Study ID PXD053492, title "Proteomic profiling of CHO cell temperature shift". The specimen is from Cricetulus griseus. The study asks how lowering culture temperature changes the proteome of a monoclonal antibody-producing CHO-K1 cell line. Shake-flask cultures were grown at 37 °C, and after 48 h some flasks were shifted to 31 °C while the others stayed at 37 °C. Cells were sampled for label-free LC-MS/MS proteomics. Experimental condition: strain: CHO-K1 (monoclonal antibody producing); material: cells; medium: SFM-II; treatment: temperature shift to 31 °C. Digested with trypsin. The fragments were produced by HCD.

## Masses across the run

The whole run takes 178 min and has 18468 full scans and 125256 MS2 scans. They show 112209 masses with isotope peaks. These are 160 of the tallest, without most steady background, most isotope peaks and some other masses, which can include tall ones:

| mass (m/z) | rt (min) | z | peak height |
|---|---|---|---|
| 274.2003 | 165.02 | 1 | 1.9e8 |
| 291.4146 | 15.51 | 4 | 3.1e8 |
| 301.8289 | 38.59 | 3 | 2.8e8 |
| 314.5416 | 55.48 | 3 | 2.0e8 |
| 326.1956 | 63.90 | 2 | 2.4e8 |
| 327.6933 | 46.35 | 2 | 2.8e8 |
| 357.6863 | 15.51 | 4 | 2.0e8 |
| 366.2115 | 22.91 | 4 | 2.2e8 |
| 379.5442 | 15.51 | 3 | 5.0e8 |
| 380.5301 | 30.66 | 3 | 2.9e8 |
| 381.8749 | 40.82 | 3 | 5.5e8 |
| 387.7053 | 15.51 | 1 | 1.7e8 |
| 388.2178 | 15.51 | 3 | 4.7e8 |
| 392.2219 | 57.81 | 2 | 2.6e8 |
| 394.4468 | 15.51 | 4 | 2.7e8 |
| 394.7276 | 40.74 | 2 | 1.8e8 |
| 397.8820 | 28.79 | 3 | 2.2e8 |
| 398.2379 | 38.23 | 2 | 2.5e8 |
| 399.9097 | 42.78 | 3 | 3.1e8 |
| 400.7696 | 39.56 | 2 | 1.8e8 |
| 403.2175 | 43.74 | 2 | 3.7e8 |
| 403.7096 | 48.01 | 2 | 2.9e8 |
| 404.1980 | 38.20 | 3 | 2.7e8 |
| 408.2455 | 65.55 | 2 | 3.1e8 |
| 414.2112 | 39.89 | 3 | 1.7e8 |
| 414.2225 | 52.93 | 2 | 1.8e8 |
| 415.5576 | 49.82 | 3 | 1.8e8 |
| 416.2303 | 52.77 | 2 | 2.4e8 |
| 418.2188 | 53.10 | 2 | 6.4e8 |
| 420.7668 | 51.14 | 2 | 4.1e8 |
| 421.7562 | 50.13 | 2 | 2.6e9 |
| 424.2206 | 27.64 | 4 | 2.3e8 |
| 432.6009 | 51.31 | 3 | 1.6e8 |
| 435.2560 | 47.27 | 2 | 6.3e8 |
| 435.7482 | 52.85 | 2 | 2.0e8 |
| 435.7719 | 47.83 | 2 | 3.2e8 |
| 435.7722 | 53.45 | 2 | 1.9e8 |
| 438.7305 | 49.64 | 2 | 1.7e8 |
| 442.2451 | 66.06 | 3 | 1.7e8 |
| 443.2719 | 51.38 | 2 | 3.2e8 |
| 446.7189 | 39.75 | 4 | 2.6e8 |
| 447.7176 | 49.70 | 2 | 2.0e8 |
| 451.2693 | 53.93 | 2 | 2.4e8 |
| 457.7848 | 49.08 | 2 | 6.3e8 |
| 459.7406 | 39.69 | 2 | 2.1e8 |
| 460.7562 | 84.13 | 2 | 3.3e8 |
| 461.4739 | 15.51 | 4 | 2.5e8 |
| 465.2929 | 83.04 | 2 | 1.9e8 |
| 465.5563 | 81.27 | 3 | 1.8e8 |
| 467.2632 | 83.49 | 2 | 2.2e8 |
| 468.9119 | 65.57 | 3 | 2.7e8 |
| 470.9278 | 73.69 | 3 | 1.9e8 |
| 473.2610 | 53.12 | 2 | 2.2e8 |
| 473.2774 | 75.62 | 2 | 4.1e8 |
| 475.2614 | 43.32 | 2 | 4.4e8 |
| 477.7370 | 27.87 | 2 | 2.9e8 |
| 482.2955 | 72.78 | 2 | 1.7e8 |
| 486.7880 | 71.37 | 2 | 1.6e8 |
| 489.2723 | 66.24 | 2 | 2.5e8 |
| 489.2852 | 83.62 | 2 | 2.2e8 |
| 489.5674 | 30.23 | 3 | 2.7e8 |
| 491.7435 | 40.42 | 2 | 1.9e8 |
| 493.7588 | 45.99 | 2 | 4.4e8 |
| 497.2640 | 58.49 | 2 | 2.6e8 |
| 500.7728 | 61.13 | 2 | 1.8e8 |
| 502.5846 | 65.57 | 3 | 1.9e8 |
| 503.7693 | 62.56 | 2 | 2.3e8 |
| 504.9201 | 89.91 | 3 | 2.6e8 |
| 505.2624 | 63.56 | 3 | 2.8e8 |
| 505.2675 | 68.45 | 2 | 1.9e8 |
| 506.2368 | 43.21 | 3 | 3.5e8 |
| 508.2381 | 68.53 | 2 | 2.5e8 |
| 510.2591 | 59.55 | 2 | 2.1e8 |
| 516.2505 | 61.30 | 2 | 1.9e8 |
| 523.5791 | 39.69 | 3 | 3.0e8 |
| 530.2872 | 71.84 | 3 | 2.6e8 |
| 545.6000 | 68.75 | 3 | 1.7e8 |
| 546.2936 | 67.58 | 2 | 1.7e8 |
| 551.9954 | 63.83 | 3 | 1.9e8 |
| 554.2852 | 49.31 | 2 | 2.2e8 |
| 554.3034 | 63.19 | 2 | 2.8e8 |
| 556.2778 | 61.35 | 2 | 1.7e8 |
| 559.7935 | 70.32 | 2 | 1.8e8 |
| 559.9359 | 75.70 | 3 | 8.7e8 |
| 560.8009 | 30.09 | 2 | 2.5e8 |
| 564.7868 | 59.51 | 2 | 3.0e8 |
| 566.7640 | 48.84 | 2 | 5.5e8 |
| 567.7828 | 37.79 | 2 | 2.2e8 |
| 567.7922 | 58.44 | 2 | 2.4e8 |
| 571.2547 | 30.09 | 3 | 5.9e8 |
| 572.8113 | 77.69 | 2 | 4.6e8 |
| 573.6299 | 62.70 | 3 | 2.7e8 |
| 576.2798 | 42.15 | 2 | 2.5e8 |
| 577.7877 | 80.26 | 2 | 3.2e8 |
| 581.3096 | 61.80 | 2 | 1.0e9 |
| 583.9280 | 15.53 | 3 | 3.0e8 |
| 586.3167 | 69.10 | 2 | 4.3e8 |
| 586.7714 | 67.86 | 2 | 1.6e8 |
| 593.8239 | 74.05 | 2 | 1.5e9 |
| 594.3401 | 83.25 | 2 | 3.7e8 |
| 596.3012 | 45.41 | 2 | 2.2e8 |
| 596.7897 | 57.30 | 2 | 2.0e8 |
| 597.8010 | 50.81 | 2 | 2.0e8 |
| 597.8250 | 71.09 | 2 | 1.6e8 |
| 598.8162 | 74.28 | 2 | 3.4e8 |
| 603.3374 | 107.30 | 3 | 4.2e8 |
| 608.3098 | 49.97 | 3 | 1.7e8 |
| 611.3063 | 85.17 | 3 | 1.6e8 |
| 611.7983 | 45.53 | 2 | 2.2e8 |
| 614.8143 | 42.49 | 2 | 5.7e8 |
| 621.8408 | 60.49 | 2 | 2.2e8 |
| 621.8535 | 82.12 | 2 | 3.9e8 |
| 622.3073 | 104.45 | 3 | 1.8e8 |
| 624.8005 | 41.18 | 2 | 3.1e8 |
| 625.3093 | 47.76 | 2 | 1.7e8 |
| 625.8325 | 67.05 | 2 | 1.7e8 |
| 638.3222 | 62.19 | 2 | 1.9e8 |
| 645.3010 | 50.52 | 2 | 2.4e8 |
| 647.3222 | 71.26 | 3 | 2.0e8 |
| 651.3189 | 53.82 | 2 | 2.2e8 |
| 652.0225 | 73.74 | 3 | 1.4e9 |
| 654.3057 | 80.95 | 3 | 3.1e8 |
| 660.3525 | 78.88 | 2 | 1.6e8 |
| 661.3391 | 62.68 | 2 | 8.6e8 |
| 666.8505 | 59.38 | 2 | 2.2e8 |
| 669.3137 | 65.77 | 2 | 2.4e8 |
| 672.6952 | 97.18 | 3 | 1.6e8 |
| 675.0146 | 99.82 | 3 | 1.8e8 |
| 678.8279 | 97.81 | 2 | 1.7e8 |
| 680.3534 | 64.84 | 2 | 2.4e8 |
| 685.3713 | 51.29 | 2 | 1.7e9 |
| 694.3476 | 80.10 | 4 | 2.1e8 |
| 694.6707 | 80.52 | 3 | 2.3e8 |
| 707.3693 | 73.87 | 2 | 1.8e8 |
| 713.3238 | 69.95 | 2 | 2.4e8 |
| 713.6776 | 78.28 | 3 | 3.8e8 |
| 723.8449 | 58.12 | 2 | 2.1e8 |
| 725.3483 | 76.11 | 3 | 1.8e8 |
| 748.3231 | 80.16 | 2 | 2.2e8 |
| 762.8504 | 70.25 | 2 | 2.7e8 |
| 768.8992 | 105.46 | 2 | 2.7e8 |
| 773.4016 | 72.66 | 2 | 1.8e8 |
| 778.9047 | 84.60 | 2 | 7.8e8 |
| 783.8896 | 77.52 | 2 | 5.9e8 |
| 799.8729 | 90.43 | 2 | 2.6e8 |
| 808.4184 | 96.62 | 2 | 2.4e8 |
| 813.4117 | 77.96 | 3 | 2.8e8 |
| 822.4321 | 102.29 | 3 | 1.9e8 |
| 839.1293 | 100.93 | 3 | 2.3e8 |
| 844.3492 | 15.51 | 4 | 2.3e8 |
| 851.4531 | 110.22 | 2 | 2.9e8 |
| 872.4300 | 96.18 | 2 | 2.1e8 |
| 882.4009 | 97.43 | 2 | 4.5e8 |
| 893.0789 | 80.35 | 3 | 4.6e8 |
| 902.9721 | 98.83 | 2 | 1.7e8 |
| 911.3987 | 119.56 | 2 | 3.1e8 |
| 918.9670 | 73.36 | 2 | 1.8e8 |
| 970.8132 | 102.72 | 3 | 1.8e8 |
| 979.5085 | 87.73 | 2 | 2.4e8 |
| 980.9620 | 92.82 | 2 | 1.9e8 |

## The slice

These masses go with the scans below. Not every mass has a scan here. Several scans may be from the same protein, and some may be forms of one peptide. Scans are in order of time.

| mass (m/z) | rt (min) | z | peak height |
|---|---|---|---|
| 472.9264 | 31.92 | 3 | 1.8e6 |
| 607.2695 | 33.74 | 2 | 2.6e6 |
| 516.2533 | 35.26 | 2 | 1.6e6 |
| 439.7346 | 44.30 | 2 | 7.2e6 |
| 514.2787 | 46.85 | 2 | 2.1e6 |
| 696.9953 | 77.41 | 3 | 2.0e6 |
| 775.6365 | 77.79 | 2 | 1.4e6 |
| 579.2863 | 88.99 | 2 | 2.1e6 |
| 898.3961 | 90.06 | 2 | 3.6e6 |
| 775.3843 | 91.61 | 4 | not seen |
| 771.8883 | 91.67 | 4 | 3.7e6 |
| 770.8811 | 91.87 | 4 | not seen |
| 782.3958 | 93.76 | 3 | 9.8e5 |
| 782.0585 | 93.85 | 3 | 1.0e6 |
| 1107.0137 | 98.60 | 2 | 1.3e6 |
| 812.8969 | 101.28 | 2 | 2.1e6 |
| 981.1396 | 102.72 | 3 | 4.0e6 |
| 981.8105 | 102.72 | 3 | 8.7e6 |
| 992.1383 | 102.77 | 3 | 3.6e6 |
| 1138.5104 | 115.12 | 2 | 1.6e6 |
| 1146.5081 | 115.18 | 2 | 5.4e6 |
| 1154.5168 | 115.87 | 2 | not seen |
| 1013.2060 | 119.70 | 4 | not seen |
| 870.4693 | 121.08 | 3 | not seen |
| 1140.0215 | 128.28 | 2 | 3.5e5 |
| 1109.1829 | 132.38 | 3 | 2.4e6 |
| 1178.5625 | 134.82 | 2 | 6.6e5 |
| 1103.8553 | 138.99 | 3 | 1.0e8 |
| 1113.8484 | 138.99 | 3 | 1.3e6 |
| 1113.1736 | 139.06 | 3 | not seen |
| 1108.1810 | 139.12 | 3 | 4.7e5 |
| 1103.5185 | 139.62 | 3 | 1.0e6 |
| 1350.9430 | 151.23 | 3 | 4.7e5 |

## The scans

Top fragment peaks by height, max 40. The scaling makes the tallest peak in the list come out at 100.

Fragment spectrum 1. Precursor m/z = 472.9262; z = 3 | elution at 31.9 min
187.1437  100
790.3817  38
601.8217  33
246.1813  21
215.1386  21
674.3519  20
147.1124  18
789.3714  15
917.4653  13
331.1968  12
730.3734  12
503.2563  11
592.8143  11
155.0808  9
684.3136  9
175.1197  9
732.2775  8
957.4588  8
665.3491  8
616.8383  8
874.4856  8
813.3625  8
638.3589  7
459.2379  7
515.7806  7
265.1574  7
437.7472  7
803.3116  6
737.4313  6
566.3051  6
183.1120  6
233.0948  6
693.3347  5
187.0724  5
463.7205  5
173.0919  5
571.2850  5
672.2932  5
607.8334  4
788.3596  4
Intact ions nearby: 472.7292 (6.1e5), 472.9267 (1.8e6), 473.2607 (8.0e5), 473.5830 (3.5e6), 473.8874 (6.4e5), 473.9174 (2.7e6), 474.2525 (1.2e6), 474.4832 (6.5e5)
Fragment annotation: 187.1437 (a2); 601.8217 (y11(2+)); 246.1813 (y2); 215.1386 (b2); 147.1124 (y1); 789.3714 (y7); 917.4653 (y8); 592.8143 (y11-H2O(2+)); 155.0808 (AT-H2O internal); 459.2379 (y8(2+)); 515.7806 (y9(2+)); 566.3051 (y10(2+)); 173.0919 (AT internal)
Hits:
1. TLATIKEQNGDVK	0.99

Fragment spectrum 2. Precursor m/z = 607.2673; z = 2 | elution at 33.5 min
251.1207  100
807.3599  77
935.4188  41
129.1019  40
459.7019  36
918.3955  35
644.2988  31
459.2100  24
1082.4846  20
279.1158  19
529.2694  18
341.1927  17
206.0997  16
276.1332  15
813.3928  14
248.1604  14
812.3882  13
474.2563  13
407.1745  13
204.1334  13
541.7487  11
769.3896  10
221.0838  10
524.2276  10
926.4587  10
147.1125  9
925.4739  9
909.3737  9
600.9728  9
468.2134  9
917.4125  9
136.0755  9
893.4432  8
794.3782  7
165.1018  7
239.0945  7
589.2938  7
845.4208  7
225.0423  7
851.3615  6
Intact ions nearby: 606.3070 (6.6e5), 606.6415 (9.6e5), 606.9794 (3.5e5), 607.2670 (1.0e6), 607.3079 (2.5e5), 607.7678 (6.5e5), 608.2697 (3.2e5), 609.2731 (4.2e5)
Fragment annotation: 251.1207 (a2); 807.3599 (y7); 935.4188 (y8); 129.1019 (y1-H2O); 459.7019 (y8-NH3(2+)); 918.3955 (y8-NH3); 644.2988 (y6); 459.2100 (y8-H2O(2+)); 1082.4846 (y9); 279.1158 (b2); 529.2694 (y5); 341.1927 (y3); 276.1332 (FQ internal); 407.1745 (b3); 204.1334 (y2); 541.7487 (y9(2+)); 147.1125 (y1); 468.2134 (y8(2+)); 917.4125 (y8-H2O); 136.0755 (imm(Y))
Hits:
1. MFQYDSTHGK	0.99

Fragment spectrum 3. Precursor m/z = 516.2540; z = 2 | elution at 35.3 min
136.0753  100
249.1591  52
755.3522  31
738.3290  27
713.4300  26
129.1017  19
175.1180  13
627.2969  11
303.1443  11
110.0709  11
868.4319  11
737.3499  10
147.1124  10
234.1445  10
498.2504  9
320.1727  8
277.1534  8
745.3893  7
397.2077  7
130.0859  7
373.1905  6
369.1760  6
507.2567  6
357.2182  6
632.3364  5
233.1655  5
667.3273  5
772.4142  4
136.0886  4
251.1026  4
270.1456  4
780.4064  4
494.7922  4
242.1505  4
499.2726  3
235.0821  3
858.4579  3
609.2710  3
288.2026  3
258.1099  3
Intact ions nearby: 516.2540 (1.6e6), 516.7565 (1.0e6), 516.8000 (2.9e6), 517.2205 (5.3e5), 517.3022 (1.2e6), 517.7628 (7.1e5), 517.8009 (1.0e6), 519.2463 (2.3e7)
Fragment annotation: 136.0753 (imm(Y)); 249.1591 (a2); 755.3522 (y6); 738.3290 (y6-NH3); 129.1017 (y1-H2O); 627.2969 (y5); 868.4319 (y7); 737.3499 (y6-H2O); 147.1124 (y1); 234.1445 (y2); 498.2504 (y4); 277.1534 (b2); 397.2077 (y3); 130.0859 (y1-NH3); 369.1760 (y6-H2O(2+)); 507.2567 (prec-H2O(2+)); 251.1026 (YS internal); 242.1505 (LQ internal); 258.1099 (QE internal)
Hits:
1. YLQETYSK	0.99

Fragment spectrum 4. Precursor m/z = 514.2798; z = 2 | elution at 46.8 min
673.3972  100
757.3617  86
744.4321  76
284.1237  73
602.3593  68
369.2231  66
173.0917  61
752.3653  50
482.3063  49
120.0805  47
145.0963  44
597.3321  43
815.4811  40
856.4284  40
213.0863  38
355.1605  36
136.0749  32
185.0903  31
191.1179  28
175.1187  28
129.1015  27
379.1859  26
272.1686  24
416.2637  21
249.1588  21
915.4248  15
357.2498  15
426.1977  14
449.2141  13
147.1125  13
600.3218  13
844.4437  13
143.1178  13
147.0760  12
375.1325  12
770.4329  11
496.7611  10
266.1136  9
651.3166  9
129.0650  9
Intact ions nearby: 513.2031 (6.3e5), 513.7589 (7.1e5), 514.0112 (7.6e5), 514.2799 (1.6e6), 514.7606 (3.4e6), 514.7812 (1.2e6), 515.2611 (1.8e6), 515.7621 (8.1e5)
Fragment annotation: 673.3972 (y7); 744.4321 (y8); 284.1237 (b3); 602.3593 (y6); 213.0863 (b2); 355.1605 (b4); 185.0903 (a2); 175.1187 (y1); 416.2637 (y4); 426.1977 (b5); 266.1136 (b3-H2O)
Hits:
1. DPAAASVAAVR	0.99
Looks chimeric with: TAVC(cam)DIPPR, charge 2, m/z 514.76; its peaks: 173.0917 (b2); 272.1686 (y2); 369.2231 (y3); 482.3063 (y4); 597.3321 (y5); 757.3617 (y6); 856.4284 (y7)

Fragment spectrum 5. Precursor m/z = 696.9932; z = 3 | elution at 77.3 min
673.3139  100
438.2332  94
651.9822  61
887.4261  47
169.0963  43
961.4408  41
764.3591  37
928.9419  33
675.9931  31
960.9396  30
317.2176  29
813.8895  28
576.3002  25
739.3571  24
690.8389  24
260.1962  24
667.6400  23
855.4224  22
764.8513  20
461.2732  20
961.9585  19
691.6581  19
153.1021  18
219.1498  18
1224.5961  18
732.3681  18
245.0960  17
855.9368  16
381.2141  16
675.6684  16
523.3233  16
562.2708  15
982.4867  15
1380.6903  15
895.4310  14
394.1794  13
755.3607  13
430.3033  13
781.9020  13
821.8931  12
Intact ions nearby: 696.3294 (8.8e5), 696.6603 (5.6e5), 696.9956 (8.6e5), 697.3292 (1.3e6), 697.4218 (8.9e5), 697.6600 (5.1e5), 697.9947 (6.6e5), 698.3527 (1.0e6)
Fragment annotation: 673.3139 (y17(3+)); 169.0963 (b2); 961.4408 (y16(2+) iso1); 960.9396 (y16(2+)); 576.3002 (y5); 739.3571 (y6); 260.1962 (y2); 461.2732 (y4); 1224.5961 (y10); 982.4867 (y8); 895.4310 (y15(2+)); 821.8931 (y14(2+))
Hits:
1. APMFVMGMNQDKYDNSLK	0.90

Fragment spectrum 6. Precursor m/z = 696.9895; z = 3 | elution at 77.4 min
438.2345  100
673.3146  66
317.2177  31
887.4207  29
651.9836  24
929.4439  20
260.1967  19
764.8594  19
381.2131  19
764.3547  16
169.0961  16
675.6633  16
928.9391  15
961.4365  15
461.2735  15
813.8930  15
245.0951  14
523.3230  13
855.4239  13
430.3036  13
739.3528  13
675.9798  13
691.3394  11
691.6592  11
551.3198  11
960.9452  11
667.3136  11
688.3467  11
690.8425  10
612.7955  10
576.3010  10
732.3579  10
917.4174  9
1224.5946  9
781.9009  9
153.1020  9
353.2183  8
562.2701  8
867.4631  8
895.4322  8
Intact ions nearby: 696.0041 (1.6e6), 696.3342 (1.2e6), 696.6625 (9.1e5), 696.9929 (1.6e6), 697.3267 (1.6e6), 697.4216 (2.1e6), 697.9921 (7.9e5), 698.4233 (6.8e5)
Same precursor as scan 5 and at about the same time. The peaks in common include that scan's y2, y4, y5, y6, y10, y15(2+), y16(2+) and y17(3+).
Fragment annotation: 673.3146 (y17(3+)); 260.1967 (y2); 169.0961 (b2); 461.2735 (y4); 739.3528 (y6); 960.9452 (y16(2+)); 612.7955 (y10(2+)); 576.3010 (y5); 1224.5946 (y10); 867.4631 (y7); 895.4322 (y15(2+))
Hits:
1. APMFVMGMNQDKYDNSLK	0.90

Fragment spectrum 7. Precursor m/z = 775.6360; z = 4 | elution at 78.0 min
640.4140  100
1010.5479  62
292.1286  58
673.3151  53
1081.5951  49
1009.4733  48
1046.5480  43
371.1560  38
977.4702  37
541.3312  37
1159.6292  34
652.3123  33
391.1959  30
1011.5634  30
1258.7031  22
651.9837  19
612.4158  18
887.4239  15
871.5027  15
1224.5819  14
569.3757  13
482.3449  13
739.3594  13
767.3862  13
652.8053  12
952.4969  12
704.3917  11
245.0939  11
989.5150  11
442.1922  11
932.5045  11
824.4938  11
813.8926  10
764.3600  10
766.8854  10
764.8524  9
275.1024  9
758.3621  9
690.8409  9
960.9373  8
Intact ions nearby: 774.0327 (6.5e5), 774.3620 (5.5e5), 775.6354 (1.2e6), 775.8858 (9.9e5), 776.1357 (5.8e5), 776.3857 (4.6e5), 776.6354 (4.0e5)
Fragment annotation: 640.4140 (b6); 1010.5479 (b10); 673.3151 (y17(3+)); 1081.5951 (b11); 1009.4733 (y17(2+)); 371.1560 (PSAD internal); 612.4158 (a6); 1224.5819 (y10); 569.3757 (b5); 482.3449 (b4); 739.3594 (y6); 442.1922 (PSADA internal); 824.4938 (b8); 960.9373 (y16(2+))
Hits:
1. RVIISAPSADAPMFVMGMNQDKYDNSLK selected as M+1	0.90

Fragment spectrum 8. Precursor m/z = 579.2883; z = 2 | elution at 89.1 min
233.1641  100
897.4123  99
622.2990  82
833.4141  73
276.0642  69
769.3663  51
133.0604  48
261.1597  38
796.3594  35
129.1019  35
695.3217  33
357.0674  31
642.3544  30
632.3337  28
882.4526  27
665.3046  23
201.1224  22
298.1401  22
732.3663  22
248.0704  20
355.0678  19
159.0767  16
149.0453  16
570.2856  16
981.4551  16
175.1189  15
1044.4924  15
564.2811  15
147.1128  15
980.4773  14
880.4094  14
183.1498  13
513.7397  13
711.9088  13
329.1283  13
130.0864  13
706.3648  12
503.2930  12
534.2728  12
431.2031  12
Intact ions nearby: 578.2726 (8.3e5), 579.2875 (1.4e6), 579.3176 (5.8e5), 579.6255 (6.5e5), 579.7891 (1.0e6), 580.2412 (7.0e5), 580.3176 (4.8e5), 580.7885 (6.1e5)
Fragment annotation: 233.1641 (a2); 897.4123 (y7); 833.4141 (y7-CH4SO); 261.1597 (b2); 695.3217 (y5); 732.3663 (y6-CH4SO); 570.2856 (prec-H2O(2+)); 175.1189 (y1); 1044.4924 (y8); 564.2811 (y4); 513.7397 (y8-H2O(2+))
Hits:
1. LFTTMELM(ox)R	0.95

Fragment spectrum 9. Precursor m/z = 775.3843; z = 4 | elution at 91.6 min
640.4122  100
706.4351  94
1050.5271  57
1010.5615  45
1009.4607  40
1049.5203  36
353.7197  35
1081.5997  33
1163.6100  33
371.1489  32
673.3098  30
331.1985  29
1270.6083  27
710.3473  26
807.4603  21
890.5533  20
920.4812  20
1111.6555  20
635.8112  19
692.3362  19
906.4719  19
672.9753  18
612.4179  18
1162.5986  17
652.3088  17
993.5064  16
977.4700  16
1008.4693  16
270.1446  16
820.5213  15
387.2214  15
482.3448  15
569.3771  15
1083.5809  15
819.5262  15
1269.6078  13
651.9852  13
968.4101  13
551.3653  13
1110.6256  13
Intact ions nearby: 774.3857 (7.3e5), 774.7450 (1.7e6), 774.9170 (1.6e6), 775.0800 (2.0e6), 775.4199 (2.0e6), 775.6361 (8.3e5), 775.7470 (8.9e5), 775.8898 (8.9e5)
Fragment annotation: 640.4122 (b6); 1010.5615 (b10); 1009.4607 (y17(2+)); 1081.5997 (b11); 673.3098 (y17(3+)); 612.4179 (a6); 482.3448 (b4); 569.3771 (b5); 551.3653 (b5-H2O)
Hits:
1. RVIISAPSADAPMFVMGMNQDKYDNSLK	0.50
2. none of these	0.50

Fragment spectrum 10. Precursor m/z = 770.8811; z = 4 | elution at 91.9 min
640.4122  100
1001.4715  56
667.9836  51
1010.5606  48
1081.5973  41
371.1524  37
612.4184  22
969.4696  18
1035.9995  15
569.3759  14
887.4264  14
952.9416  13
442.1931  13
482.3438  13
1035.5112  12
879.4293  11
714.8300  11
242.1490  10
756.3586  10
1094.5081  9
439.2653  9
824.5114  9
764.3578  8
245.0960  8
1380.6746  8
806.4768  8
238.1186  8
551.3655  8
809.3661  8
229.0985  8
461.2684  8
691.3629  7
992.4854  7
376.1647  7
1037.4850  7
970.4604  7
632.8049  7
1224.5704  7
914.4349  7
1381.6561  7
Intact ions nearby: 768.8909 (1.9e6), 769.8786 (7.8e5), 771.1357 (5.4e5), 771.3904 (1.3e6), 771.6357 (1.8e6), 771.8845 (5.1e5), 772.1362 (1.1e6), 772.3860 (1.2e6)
Fragment annotation: 640.4122 (b6); 1010.5606 (b10); 1081.5973 (b11); 371.1524 (PSAD internal); 612.4184 (a6); 569.3759 (b5); 442.1931 (PSADA internal); 482.3438 (b4); 439.2653 (b9-H2O(2+)); 551.3655 (b5-H2O); 461.2684 (y4)
Hits:
1. RVIISAPSADAPMFVMGMNQD(-h2o)KYDNSLK	0.15
2. RVIISAPSADAPMFVMGMNQDKYD(-h2o)NSLK	0.15
3. none of these	0.70
The fragments leave the site open.

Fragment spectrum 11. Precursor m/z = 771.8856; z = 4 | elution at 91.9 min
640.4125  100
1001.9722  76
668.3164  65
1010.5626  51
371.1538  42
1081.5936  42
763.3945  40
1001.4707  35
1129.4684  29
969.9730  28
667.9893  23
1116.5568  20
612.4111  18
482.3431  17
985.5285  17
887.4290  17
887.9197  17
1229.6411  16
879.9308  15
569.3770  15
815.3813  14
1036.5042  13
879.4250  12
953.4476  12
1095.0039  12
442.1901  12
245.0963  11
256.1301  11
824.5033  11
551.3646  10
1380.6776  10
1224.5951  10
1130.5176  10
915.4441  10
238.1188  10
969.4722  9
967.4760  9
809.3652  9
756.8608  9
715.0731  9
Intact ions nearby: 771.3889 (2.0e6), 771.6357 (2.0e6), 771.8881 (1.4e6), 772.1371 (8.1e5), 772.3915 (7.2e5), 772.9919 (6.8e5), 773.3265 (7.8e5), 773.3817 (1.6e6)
Fragment annotation: 879.9308 (y15(2+) iso1); 879.4250 (y15(2+)); 1380.6776 (y12); 1224.5951 (y10)
Hits:
1. RVVISIPSADASMFVMGVNQDKYDNSLK	0.60
2. none of these	0.40

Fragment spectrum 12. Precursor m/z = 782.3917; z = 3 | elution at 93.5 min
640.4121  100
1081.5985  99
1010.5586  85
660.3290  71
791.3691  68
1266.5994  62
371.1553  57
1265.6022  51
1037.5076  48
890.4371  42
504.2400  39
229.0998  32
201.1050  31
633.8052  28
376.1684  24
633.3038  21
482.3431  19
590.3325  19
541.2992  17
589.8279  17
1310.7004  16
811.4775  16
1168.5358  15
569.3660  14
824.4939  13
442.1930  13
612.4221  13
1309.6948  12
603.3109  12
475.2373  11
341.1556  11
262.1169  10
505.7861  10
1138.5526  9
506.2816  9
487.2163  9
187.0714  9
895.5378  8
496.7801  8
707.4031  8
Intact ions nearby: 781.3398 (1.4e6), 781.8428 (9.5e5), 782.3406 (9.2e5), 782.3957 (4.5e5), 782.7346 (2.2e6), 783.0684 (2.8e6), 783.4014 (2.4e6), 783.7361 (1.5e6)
Fragment annotation: no ion series assigned
Hits: no peptide assigned

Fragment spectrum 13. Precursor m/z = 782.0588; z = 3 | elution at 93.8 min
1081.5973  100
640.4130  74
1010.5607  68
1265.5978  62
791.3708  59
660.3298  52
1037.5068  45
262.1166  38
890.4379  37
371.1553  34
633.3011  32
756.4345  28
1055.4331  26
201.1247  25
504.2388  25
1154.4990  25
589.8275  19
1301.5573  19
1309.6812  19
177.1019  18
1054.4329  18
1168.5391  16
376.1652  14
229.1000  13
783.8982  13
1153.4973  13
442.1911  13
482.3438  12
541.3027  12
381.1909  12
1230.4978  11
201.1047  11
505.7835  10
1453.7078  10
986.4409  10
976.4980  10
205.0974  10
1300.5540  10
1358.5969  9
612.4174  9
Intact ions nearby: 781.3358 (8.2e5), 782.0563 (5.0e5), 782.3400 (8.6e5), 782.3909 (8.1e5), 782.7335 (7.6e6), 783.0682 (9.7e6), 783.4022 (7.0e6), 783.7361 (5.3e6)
Fragment annotation: no ion series assigned
Hits: unknown

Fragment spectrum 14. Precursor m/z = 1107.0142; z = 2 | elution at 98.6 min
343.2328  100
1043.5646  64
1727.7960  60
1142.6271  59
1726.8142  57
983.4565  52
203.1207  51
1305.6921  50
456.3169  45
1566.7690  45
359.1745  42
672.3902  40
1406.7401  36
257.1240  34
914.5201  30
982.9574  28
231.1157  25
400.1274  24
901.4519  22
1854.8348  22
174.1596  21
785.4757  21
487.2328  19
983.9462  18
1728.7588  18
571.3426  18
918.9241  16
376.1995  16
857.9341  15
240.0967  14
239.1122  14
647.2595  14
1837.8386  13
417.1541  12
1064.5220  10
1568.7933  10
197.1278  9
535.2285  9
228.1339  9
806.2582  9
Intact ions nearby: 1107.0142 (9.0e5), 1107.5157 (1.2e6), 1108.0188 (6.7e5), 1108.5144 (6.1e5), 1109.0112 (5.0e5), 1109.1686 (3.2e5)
Fragment annotation: 343.2328 (y3); 1043.5646 (y9); 1142.6271 (y10); 1726.8142 (y14); 983.4565 (y16-NH3(2+)); 203.1207 (a2); 1305.6921 (y11); 456.3169 (y4); 1566.7690 (y13); 359.1745 (b3); 672.3902 (y6); 1406.7401 (y12); 257.1240 (QQ internal); 914.5201 (y8); 982.9574 (y16-H2O(2+)); 231.1157 (b2); 785.4757 (y7); 487.2328 (b4); 571.3426 (y5); 918.9241 (y15-H2O(2+)); 647.2595 (b5); 1837.8386 (y15-NH3); 417.1541 (QQC(cam) internal); 197.1278 (PV internal); 228.1339 (VQ internal)
Hits:
1. MVQQC(cam)C(cam)TYVEEITDLPVK	0.99

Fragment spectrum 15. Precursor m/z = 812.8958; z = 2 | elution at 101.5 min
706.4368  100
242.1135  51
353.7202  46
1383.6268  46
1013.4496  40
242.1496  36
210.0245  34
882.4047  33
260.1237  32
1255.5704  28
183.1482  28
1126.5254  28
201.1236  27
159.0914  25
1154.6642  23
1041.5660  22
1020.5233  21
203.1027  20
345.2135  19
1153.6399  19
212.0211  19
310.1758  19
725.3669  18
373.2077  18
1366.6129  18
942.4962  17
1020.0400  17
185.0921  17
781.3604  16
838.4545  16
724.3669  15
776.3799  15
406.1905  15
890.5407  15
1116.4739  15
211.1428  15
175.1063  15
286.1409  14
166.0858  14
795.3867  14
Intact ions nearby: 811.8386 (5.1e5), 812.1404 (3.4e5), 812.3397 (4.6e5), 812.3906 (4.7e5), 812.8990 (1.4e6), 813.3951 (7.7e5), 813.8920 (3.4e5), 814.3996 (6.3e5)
Fragment annotation: 1383.6268 (y12); 1013.4496 (y9); 242.1496 (b2); 882.4047 (y8); 1255.5704 (y11); 1126.5254 (y10); 725.3669 (b6-H2O); 1366.6129 (y12-NH3); 781.3604 (y7); 406.1905 (y4)
Hits:
1. LQQELMTLMMSGDK	0.90

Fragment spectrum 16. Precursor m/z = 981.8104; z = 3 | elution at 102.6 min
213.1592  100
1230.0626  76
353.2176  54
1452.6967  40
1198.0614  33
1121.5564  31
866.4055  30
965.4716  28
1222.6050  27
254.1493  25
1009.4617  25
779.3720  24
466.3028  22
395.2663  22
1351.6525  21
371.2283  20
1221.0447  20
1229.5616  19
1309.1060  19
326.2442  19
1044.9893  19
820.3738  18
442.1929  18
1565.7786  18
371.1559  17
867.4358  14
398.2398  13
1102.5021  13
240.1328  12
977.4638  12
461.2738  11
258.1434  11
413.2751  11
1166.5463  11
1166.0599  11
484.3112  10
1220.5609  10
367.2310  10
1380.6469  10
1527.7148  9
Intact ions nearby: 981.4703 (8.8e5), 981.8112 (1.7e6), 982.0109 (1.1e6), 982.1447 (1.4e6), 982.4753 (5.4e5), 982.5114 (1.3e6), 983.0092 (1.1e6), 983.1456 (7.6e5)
Fragment annotation: 213.1592 (b2); 1230.0626 (y22(2+)); 965.4716 (y8-NH3); 1009.4617 (y17(2+)); 466.3028 (b5-H2O); 395.2663 (b4-H2O); 1221.0447 (y22-H2O(2+)); 1309.1060 (y24(2+)); 326.2442 (b3); 1044.9893 (y18(2+)); 442.1929 (PSADA internal); 371.1559 (PSAD internal); 1102.5021 (y19(2+)); 461.2738 (y4); 413.2751 (b4); 484.3112 (b5)
Hits:
1. VIISAPSADAPMFVMGMNQDKYDNSLK selected as M+1	0.90

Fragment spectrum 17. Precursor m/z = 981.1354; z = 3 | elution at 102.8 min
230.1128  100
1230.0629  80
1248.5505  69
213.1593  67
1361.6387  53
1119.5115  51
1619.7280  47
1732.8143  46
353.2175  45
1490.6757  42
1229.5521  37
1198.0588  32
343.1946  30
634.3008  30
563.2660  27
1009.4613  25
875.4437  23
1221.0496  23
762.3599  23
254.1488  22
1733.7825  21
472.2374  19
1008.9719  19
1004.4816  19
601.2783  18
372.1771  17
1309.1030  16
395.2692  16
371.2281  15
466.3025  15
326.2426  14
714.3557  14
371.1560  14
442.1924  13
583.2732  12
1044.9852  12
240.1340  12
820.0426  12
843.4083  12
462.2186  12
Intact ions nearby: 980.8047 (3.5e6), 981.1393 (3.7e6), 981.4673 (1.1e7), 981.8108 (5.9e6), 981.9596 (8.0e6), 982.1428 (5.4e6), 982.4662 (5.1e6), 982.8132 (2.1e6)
Fragment annotation: 1230.0629 (y22(2+) iso1); 213.1593 (b2); 1229.5521 (y22(2+)); 1221.0496 (y22-NH3(2+)); 395.2692 (b4-H2O); 466.3025 (b5-H2O); 326.2426 (b3)
Hits:
1. VIISAPSADAPMFVM(ox)GMN(-nh3)QDKYDNSLK	0.10
2. VIISAPSADAPMFVM(ox)GMNQDKYDN(-nh3)SLK	0.10
3. VIISAPSADAPMFVMGM(ox)N(-nh3)QDKYDNSLK	0.05
4. VIISAPSADAPMFVM(ox)GMNQ(-nh3)DKYDNSLK	0.05
5. none of these	0.70
The fragments leave the site open.

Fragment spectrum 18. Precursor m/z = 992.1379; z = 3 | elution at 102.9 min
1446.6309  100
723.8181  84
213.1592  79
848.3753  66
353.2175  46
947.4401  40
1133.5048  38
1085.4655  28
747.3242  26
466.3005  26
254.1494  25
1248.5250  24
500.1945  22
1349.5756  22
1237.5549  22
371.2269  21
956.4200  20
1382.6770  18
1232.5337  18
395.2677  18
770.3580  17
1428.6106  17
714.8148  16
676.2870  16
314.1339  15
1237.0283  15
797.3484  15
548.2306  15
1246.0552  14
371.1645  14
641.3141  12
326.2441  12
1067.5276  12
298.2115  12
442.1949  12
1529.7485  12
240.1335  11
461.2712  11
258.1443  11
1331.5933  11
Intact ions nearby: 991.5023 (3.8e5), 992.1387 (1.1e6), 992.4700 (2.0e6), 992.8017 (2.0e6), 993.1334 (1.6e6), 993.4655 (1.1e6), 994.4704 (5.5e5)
Fragment annotation: 213.1592 (b2); 466.3005 (b5-H2O); 1349.5756 (b25-NH3(2+)); 395.2677 (b4-H2O); 714.8148 (y12(2+)); 1237.0283 (y22-H2O(2+)); 1246.0552 (y22(2+)); 326.2441 (b3); 442.1949 (PSADA internal); 461.2712 (y4)
Hits:
1. VIISAPSADAPMFVM(ox)GM(ox)NQDKYDNSLK	0.30
2. VIISAPSADAPM(ox)FVMGM(ox)NQDKYDNSLK	0.20
3. VIISAPSADAPM(ox)FVM(ox)GMNQDKYDNSLK	0.10
4. none of these	0.40
The fragments leave the site open.
Looks chimeric with: VVVPTIEEAEADEFPTDGEVTAQEEDR, charge 3, m/z 992.46; its peaks: 298.2115 (b3); 548.2306 (y4); 676.2870 (y5); 747.3242 (y6); 848.3753 (y7); 947.4401 (y8); 1133.5048 (y10); 1248.5250 (y11); 1446.6309 (y13)

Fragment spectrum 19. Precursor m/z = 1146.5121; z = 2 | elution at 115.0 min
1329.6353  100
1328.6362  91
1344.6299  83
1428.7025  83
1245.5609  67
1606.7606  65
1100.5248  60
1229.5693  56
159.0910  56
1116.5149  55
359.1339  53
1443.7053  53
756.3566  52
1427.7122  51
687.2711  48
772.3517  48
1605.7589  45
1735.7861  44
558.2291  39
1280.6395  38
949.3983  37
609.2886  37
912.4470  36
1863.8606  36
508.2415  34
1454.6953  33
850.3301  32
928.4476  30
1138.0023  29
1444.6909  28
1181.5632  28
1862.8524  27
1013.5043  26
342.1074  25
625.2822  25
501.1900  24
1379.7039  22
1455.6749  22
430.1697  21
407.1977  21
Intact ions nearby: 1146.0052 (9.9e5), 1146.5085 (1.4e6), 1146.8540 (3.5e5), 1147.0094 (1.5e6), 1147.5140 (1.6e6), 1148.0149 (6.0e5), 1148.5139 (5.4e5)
Fragment annotation: 1606.7606 (y15 iso1); 159.0910 (imm(W)); 359.1339 (b3); 687.2711 (b7); 1605.7589 (y15); 558.2291 (b6); 949.3983 (b9); 1863.8606 (y18 iso1); 850.3301 (b8); 1138.0023 (prec-NH3(2+)); 1862.8524 (y18); 430.1697 (b4)
Hits:
1. WGDAGAEYVVESTGVFTTM(ox)GKA	0.65
2. none of these	0.35

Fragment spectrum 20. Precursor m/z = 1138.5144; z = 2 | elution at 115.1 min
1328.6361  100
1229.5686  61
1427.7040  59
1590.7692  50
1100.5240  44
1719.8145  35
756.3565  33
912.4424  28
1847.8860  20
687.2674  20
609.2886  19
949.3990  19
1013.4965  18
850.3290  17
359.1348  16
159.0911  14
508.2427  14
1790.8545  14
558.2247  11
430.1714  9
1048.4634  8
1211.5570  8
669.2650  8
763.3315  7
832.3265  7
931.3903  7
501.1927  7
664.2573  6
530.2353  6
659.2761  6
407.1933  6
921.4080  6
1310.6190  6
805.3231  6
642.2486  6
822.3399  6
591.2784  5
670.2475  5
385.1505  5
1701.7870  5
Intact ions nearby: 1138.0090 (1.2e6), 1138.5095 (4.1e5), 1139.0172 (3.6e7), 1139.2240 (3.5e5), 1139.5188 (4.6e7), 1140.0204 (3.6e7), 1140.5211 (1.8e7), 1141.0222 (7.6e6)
Fragment annotation: 687.2674 (b7); 949.3990 (b9); 850.3290 (b8); 359.1348 (b3); 159.0911 (imm(W)); 558.2247 (b6); 430.1714 (b4); 1048.4634 (b10); 1211.5570 (y12-NH3); 669.2650 (b7-H2O); 832.3265 (b8-H2O); 931.3903 (b9-H2O); 530.2353 (a6); 659.2761 (a7); 921.4080 (a9); 1310.6190 (y13-NH3); 822.3399 (a8); 591.2784 (y6-NH3); 1701.7870 (y16-NH3)
Hits:
1. WGDAGAEYVVESTGVFTTMGKA	0.90

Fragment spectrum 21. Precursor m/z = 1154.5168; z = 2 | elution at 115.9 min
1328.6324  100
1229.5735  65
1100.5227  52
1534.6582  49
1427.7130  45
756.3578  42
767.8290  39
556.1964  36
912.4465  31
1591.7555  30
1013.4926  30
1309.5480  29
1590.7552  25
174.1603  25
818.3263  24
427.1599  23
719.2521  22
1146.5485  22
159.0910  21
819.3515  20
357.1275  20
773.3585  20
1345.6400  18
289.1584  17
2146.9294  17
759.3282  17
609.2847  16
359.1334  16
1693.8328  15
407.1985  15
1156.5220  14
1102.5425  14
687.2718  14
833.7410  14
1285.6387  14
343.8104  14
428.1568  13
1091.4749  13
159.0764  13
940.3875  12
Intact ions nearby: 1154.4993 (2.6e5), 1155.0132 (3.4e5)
Fragment annotation: 1328.6324 (y12); 1229.5735 (y11); 1100.5227 (y10); 1427.7130 (y13); 756.3578 (y6); 912.4465 (y8); 1591.7555 (y14 iso1); 1013.4926 (y9); 1590.7552 (y14); 159.0910 (imm(W)); 609.2847 (y5); 359.1334 (b3); 407.1985 (y3); 159.0764 (GT internal)
Hits:
1. WGDAGTEYVVESTGVFTTMEK selected as M+1	0.90

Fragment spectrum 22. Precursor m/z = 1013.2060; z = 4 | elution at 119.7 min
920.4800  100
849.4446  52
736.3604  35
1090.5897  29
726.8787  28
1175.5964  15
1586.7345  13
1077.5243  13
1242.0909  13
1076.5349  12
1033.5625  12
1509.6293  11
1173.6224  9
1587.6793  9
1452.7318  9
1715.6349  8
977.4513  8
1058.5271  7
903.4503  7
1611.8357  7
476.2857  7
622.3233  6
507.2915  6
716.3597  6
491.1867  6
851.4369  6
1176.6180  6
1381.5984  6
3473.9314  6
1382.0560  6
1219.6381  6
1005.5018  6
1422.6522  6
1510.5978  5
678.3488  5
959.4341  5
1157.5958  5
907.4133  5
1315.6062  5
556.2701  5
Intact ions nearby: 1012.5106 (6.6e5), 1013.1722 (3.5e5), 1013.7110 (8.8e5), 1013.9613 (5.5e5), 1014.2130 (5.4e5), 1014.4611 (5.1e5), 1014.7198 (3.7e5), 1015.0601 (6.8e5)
Fragment annotation: 920.4800 (y8); 849.4446 (y7); 736.3604 (y6); 1090.5897 (y10); 1175.5964 (b11); 1076.5349 (b10); 1033.5625 (y9); 977.4513 (b9); 1058.5271 (b10-H2O); 903.4503 (y8-NH3); 622.3233 (y5); 507.2915 (y4); 716.3597 (b7-H2O); 491.1867 (NDNF internal); 1422.6522 (b13); 959.4341 (b9-H2O); 1157.5958 (b11-H2O)
Hits:
1. GILGYTEDQVVSC(cam)NFNSDSHSSTFDAGAGIALNDNFVK	0.90

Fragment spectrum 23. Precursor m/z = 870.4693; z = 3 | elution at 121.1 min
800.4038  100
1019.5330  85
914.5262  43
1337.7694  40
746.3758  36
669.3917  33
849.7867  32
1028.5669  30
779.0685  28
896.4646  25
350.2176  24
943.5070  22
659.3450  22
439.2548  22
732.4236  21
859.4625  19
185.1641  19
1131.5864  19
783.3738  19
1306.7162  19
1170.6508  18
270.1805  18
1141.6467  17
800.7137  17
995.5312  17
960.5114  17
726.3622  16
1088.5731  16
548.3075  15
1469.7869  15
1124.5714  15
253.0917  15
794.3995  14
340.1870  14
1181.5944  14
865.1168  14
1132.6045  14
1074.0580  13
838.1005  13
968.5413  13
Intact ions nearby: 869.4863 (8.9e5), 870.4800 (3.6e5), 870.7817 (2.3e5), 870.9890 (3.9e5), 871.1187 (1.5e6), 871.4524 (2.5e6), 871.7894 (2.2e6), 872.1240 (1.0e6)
Fragment annotation: 732.4236 (y7); 1170.6508 (y11); 548.3075 (y5); 968.5413 (y9)
Hits:
1. IIHDNFGIVEGLMTTVHAITATQK	0.30
2. IIHNNFGIVEGLMTTVHAITATQK selected as M+1	0.30
3. none of these	0.40
More than one sequence is compatible with the scan.

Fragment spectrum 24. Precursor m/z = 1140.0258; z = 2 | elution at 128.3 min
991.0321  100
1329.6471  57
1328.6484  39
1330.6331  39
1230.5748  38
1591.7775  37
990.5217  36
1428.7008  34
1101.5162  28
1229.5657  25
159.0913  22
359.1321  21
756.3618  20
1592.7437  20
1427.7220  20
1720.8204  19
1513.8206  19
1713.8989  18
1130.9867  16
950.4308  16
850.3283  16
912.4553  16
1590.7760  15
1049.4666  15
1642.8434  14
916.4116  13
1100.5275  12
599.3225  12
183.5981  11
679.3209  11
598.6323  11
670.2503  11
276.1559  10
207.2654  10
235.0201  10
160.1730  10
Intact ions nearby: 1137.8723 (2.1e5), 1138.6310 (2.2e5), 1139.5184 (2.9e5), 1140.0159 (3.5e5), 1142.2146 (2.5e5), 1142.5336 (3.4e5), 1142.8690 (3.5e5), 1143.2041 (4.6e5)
Fragment annotation: 1329.6471 (y12 iso1); 1328.6484 (y12); 1230.5748 (y11 iso1); 1229.5657 (y11); 756.3618 (y6); 1427.7220 (y13); 912.4553 (y8); 1590.7760 (y14); 1100.5275 (y10); 276.1559 (y2)
Hits:
1. QSDAGTEYVVESTGVFTTMEK	0.90

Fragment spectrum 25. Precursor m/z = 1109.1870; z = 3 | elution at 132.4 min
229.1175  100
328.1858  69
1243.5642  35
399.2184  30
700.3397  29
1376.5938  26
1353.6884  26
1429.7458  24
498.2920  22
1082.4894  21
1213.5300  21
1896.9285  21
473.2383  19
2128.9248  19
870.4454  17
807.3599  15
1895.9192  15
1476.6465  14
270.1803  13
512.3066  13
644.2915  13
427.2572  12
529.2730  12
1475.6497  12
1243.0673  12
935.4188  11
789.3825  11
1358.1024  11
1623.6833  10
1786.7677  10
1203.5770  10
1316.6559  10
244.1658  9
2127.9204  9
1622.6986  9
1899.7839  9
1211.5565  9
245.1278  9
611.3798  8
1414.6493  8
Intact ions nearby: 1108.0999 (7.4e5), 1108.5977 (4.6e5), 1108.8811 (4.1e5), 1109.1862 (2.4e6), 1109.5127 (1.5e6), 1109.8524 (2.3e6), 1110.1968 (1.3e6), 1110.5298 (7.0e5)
Fragment annotation: 229.1175 (b2); 328.1858 (b3); 1376.5938 (y11); 498.2920 (b5); 1082.4894 (y9); 1213.5300 (y10); 473.2383 (DPFI internal); 2128.9248 (y17 iso1); 807.3599 (y7); 1476.6465 (y12 iso1); 270.1803 (VVA internal); 644.2915 (y6); 427.2572 (b4); 529.2730 (y5); 1475.6497 (y12); 1243.0673 (y20(2+)); 935.4188 (y8); 1358.1024 (y22(2+)); 2127.9204 (y17); 1622.6986 (y13); 1899.7839 (y15); 245.1278 (PF internal); 611.3798 (b6); 1414.6493 (y23(2+))
Hits:
1. VEVVAIN(deam)DPFIDLNYM(ox)VYMFQYDSTHGK	0.45
2. VEVVAINDPFIDLNYM(ox)VYMFQYDSTHGK selected as M+1	0.25
3. VEVVAINDPFIDLN(deam)YM(ox)VYMFQYDSTHGK	0.10
4. none of these	0.20

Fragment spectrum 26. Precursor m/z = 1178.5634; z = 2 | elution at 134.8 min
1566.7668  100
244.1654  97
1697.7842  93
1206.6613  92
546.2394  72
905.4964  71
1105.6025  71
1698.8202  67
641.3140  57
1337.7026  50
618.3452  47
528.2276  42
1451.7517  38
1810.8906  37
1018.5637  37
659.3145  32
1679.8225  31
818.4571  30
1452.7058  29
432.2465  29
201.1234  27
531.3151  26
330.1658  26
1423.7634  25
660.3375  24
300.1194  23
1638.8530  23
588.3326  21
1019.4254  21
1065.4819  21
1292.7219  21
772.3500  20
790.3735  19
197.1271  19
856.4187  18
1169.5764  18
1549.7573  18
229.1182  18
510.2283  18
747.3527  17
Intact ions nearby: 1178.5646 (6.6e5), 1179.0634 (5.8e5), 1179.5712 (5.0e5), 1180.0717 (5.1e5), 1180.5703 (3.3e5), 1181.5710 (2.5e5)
Fragment annotation: 1566.7668 (y15); 244.1654 (y2); 1697.7842 (y16); 1206.6613 (y12); 546.2394 (b5); 905.4964 (y9); 1105.6025 (y11); 641.3140 (b6-H2O); 1337.7026 (y13); 618.3452 (y6); 528.2276 (b5-H2O); 1451.7517 (y14); 1810.8906 (y17); 1018.5637 (y10); 659.3145 (b6); 1679.8225 (y16-H2O); 818.4571 (y8); 432.2465 (y4); 201.1234 (a2); 531.3151 (y5); 330.1658 (b3); 660.3375 (y13-H2O(2+)); 1019.4254 (b9); 772.3500 (b7-H2O); 790.3735 (b7); 1169.5764 (prec-H2O(2+)); 1549.7573 (y15-NH3); 229.1182 (b2)
Hits:
1. DLTDTLMDNMTSLSSLSVSTPK	0.99

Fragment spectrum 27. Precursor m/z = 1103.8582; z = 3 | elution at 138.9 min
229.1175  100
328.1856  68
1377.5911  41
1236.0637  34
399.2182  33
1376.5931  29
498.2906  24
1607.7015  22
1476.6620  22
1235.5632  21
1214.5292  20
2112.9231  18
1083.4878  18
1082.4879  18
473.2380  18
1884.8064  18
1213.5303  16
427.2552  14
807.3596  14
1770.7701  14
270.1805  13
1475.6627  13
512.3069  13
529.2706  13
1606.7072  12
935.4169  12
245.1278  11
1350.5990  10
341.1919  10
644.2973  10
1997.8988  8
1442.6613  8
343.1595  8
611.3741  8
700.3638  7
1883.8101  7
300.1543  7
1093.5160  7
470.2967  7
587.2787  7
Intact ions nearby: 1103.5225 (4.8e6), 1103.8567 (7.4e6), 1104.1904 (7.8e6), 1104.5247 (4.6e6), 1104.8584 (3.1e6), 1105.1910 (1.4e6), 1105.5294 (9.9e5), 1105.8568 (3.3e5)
Fragment annotation: 229.1175 (b2); 328.1856 (b3); 1377.5911 (y11 iso1); 1376.5931 (y11); 498.2906 (b5); 1607.7015 (y13 iso1); 1476.6620 (y12 iso1); 1214.5292 (y10 iso1); 1083.4878 (y9 iso1); 1082.4879 (y9); 473.2380 (DPFI internal); 1884.8064 (y15 iso1); 1213.5303 (y10); 427.2552 (b4); 807.3596 (y7); 270.1805 (VVA internal); 1475.6627 (y12); 529.2706 (y5); 1606.7072 (y13); 935.4169 (y8); 245.1278 (PF internal); 341.1919 (y3); 644.2973 (y6); 343.1595 (IND internal); 611.3741 (b6); 700.3638 (PFIDLN internal); 1883.8101 (y15); 470.2967 (a5)
Hits:
1. VEVVAINDPFIDLNYMVYMFQYDSTHGK selected as M+1	0.45
2. VEVVAINDPFIDLN(deam)YMVYMFQYDSTHGK	0.35
3. none of these	0.20
The 1 Da shift has two readings: isotope or deamidation.

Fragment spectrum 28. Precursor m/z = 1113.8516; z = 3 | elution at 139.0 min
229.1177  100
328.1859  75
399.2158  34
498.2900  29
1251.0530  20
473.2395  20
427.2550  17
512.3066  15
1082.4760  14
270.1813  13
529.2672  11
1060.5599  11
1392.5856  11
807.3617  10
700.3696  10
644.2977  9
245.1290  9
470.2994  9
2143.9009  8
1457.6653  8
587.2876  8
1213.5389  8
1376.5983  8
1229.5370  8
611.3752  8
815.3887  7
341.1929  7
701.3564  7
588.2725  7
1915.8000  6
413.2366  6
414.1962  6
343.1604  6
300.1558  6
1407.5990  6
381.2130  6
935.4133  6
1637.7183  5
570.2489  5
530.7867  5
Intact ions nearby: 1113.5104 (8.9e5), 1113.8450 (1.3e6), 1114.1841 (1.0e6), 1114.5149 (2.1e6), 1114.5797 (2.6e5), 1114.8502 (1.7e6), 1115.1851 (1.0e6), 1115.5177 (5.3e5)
Fragment annotation: 328.1859 (b3); 498.2900 (b5); 473.2395 (DPFI internal); 427.2550 (b4); 1082.4760 (y9); 529.2672 (y5); 807.3617 (y7); 644.2977 (y6); 470.2994 (a5); 1213.5389 (y10); 1376.5983 (y11); 611.3752 (b6); 341.1929 (y3); 414.1962 (AIND internal); 343.1604 (IND internal); 935.4133 (y8)
Hits:
1. VDIVAINDPFIDLN(-nh3)YMFYMFQYDSTHGK	0.20
2. VDIVAIN(-nh3)DPFIDLNYMFYMFQYDSTHGK	0.20
3. none of these	0.60
The fragments leave the site open.

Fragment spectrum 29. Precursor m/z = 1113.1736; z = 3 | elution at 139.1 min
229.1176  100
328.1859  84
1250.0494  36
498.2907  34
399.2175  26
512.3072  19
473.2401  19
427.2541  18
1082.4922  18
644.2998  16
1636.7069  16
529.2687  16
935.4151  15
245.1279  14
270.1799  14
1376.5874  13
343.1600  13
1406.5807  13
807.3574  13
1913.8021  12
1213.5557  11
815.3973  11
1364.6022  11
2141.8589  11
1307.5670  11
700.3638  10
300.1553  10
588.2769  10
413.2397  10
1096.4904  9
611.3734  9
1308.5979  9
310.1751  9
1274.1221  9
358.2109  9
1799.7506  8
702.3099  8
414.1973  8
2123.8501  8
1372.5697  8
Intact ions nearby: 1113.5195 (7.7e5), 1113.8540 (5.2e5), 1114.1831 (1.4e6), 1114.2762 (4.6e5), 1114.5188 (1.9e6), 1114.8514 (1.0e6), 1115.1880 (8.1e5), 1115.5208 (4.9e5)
Compared with scan 2, this peptide measures about 2123.98 Da heavier. The peaks in common include that scan's y5, y6, y7, y8 and y9.
Fragment annotation: 328.1859 (b3); 498.2907 (b5); 473.2401 (DPFI internal); 427.2541 (b4); 1082.4922 (y9); 644.2998 (y6); 529.2687 (y5); 935.4151 (y8); 343.1600 (IND internal); 807.3574 (y7); 700.3638 (PFIDLN internal); 611.3734 (b6); 310.1751 (b3-H2O); 358.2109 (PFI internal); 414.1973 (AIND internal); 2123.8501 (y17-NH3)
Hits:
1. VDIVAINDPFIDLNC(cam)M(ox)VYM(ox)FQYDSTHGK	0.90

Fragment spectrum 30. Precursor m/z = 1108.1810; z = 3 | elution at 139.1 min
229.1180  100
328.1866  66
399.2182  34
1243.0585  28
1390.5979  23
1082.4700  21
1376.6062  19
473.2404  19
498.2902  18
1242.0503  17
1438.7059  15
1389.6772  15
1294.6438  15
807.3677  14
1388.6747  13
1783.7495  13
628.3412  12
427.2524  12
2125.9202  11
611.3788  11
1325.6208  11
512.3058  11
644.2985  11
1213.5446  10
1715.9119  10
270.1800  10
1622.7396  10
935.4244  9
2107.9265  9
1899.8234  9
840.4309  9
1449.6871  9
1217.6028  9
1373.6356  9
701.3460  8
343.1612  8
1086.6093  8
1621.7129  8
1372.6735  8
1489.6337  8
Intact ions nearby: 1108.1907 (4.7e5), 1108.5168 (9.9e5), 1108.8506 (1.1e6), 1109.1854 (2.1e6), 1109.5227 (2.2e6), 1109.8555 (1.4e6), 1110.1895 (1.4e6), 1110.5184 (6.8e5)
Fragment annotation: 328.1866 (b3); 1082.4700 (y9); 1376.6062 (y11); 473.2404 (DPFI internal); 498.2902 (b5); 1294.6438 (b12-H2O); 807.3677 (y7); 427.2524 (b4); 611.3788 (b6); 644.2985 (y6); 1213.5446 (y10); 935.4244 (y8); 840.4309 (b8); 343.1612 (IND internal)
Hits:
1. VDIVAINDPFIDLNC(cam)M(ox)VYMFQYDSTHGK selected as M+1	0.60
2. VDIVAINDPFIDLN(deam)C(cam)M(ox)VYMFQYDSTHGK	0.25
3. none of these	0.15
The 1 Da shift has two readings: isotope or deamidation.

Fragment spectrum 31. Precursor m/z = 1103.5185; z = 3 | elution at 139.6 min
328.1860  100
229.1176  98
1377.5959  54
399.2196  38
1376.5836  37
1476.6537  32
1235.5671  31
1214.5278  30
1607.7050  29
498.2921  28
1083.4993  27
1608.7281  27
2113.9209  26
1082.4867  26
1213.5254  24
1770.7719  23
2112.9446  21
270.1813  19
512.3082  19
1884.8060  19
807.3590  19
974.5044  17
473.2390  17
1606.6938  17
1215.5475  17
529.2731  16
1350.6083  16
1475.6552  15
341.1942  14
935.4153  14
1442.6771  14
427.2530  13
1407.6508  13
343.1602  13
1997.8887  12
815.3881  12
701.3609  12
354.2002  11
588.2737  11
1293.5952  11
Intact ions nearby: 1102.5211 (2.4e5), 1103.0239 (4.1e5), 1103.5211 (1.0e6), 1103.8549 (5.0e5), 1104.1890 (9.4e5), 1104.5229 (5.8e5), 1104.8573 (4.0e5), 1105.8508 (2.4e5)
Compared with scan 2, this peptide measures about 2095.01 Da heavier. The peaks in common include scan 2's y3, y5, y7, y8 and y9.
Fragment annotation: 328.1860 (b3); 229.1176 (b2); 1377.5959 (y11 iso1); 399.2196 (EVVA internal); 1376.5836 (y11); 1214.5278 (y10 iso1); 1607.7050 (y13 iso1); 498.2921 (b5); 1083.4993 (y9 iso1); 1082.4867 (y9); 1213.5254 (y10); 270.1813 (VVA internal); 807.3590 (y7); 473.2390 (DPFI internal); 1606.6938 (y13); 529.2731 (y5); 1475.6552 (y12); 341.1942 (y3); 935.4153 (y8); 427.2530 (b4); 343.1602 (IND internal)
Hits:
1. VEVVAINDPFIDLNYMVYMFQYDSTHGK	0.90

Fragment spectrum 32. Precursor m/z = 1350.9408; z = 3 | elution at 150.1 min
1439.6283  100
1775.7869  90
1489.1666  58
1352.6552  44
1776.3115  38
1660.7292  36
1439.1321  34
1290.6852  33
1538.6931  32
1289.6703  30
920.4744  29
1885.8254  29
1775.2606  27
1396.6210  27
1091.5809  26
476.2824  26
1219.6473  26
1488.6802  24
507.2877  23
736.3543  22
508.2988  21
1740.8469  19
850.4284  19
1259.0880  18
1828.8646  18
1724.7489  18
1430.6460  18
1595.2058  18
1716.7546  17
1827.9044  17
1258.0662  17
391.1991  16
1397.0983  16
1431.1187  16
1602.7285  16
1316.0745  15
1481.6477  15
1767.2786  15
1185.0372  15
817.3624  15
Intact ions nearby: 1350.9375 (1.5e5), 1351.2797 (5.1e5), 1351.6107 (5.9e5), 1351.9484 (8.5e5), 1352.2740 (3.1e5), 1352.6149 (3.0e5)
Fragment annotation: 1290.6852 (y13); 1091.5809 (y10); 1219.6473 (y12); 507.2877 (y4); 1740.8469 (y17); 850.4284 (y7); 1827.9044 (y18); 1258.0662 (y24(2+))
Hits:
1. GILGYTEDQVVSC(cam)NFNSDSHSSTFDAGAGIALN(deam)DNFVK	0.35
2. GILGYTEDQVVSC(cam)NFNSDSHSSTFDAGAGIALNDN(deam)FVK	0.10
3. none of these	0.55
The fragments leave the site open.

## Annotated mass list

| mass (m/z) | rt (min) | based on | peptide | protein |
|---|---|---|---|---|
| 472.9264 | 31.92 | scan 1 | TLATIKEQNGDVK | Psmd12 |
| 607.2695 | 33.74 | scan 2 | MFQYDSTHGK | GAPDH |
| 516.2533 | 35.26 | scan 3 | YLQETYSK | Ube2c |
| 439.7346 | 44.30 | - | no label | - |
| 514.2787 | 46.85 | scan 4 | DPAAASVAAVR | Ube2c |
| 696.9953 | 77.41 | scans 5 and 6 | APMFVMGMNQDKYDNSLK | a variant or close relative of GAPDH |
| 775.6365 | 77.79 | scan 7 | RVIISAPSADAPMFVMGMNQDKYDNSLK selected as M+1 | a variant or close relative of GAPDH |
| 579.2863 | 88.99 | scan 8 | LFTTMELM(ox)R | Psmd12 |
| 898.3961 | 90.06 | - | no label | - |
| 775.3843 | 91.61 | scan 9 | RVIISAPSADAPMFVMGMNQDKYDNSLK (uncertain) | a variant or close relative of GAPDH, if the peptide is right |
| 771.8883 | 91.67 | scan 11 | RVVISIPSADASMFVMGVNQDKYDNSLK (uncertain) | a variant or close relative of GAPDH, if the peptide is right |
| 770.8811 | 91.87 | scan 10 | RVIISAPSADAPMFVMGMNQD(-h2o)KYDNSLK (only a guess) | a variant or close relative of GAPDH, if the peptide is right |
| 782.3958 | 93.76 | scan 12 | no label | - |
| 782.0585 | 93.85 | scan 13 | no label | - |
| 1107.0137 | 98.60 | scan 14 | MVQQC(cam)C(cam)TYVEEITDLPVK | Psmd12 |
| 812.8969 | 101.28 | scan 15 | LQQELMTLMMSGDK | Ube2c |
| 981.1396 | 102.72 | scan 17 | VIISAPSADAPMFVM(ox)GMN(-nh3)QDKYDNSLK (only a guess) | a variant or close relative of GAPDH, if the peptide is right |
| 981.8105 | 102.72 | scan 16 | VIISAPSADAPMFVMGMNQDKYDNSLK selected as M+1 | a variant or close relative of GAPDH |
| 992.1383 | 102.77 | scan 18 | VIISAPSADAPMFVM(ox)GM(ox)NQDKYDNSLK (only a guess) | a variant or close relative of GAPDH, if the peptide is right |
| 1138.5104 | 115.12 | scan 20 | WGDAGAEYVVESTGVFTTMGKA | a variant or close relative of GAPDH |
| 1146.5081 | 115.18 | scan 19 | WGDAGAEYVVESTGVFTTM(ox)GKA (uncertain) | a variant or close relative of GAPDH, if the peptide is right |
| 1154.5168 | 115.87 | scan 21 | WGDAGTEYVVESTGVFTTMEK selected as M+1 | a variant or close relative of GAPDH |
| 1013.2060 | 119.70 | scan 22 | GILGYTEDQVVSC(cam)NFNSDSHSSTFDAGAGIALNDNFVK | a variant or close relative of GAPDH |
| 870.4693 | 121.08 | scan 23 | IIHDNFGIVEGLMTTVHAITATQK (only a guess) | a variant or close relative of GAPDH, if the peptide is right |
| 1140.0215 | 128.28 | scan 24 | QSDAGTEYVVESTGVFTTMEK | a variant or close relative of GAPDH |
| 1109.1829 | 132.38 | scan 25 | VEVVAIN(deam)DPFIDLNYM(ox)VYMFQYDSTHGK (modification uncertain) | GAPDH |
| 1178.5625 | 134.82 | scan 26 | DLTDTLMDNMTSLSSLSVSTPK | SCY1-like protein 2 isoform X2 (A0A9J7J7E3) |
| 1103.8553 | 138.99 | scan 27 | VEVVAINDPFIDLNYMVYMFQYDSTHGK selected as M+1 (only a guess) | GAPDH, if the peptide is right |
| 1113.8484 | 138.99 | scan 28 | VDIVAINDPFIDLN(-nh3)YMFYMFQYDSTHGK (only a guess) | a variant or close relative of GAPDH, if the peptide is right |
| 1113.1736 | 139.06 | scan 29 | VDIVAINDPFIDLNC(cam)M(ox)VYM(ox)FQYDSTHGK | a variant or close relative of GAPDH |
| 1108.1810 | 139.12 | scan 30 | VDIVAINDPFIDLNC(cam)M(ox)VYMFQYDSTHGK selected as M+1 (uncertain) | a variant or close relative of GAPDH |
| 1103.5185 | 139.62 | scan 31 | VEVVAINDPFIDLNYMVYMFQYDSTHGK | GAPDH |
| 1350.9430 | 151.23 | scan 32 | GILGYTEDQVVSC(cam)NFNSDSHSSTFDAGAGIALN(deam)DNFVK (only a guess) | a variant or close relative of GAPDH, if the peptide is right |

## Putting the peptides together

- Scans 1, 8 and 14: 3 peptides of 26S proteasome non-ATPase regulatory subunit 12 (Psmd12, A0A9J7GC45). These scans cover residues 104-121, 148-160 and 308-316 of its 456 residues.
- Scans 2, 5, 6, 7, 16, 20, 21, 22, 24, 25, 29, 30 and 31: 10 peptides of Glyceraldehyde-3-phosphate dehydrogenase (GAPDH, P17244) or of its close relatives. Scans 9, 10, 11, 17, 18, 19, 23, 27, 28 and 32 may belong here too.
- Scans 3, 4 and 15: 3 peptides of Ubiquitin-conjugating enzyme E2 C (Ube2c, A0A3L7HCU2). These scans cover residues 7-17, 35-48 and 165-172 of its 180 residues.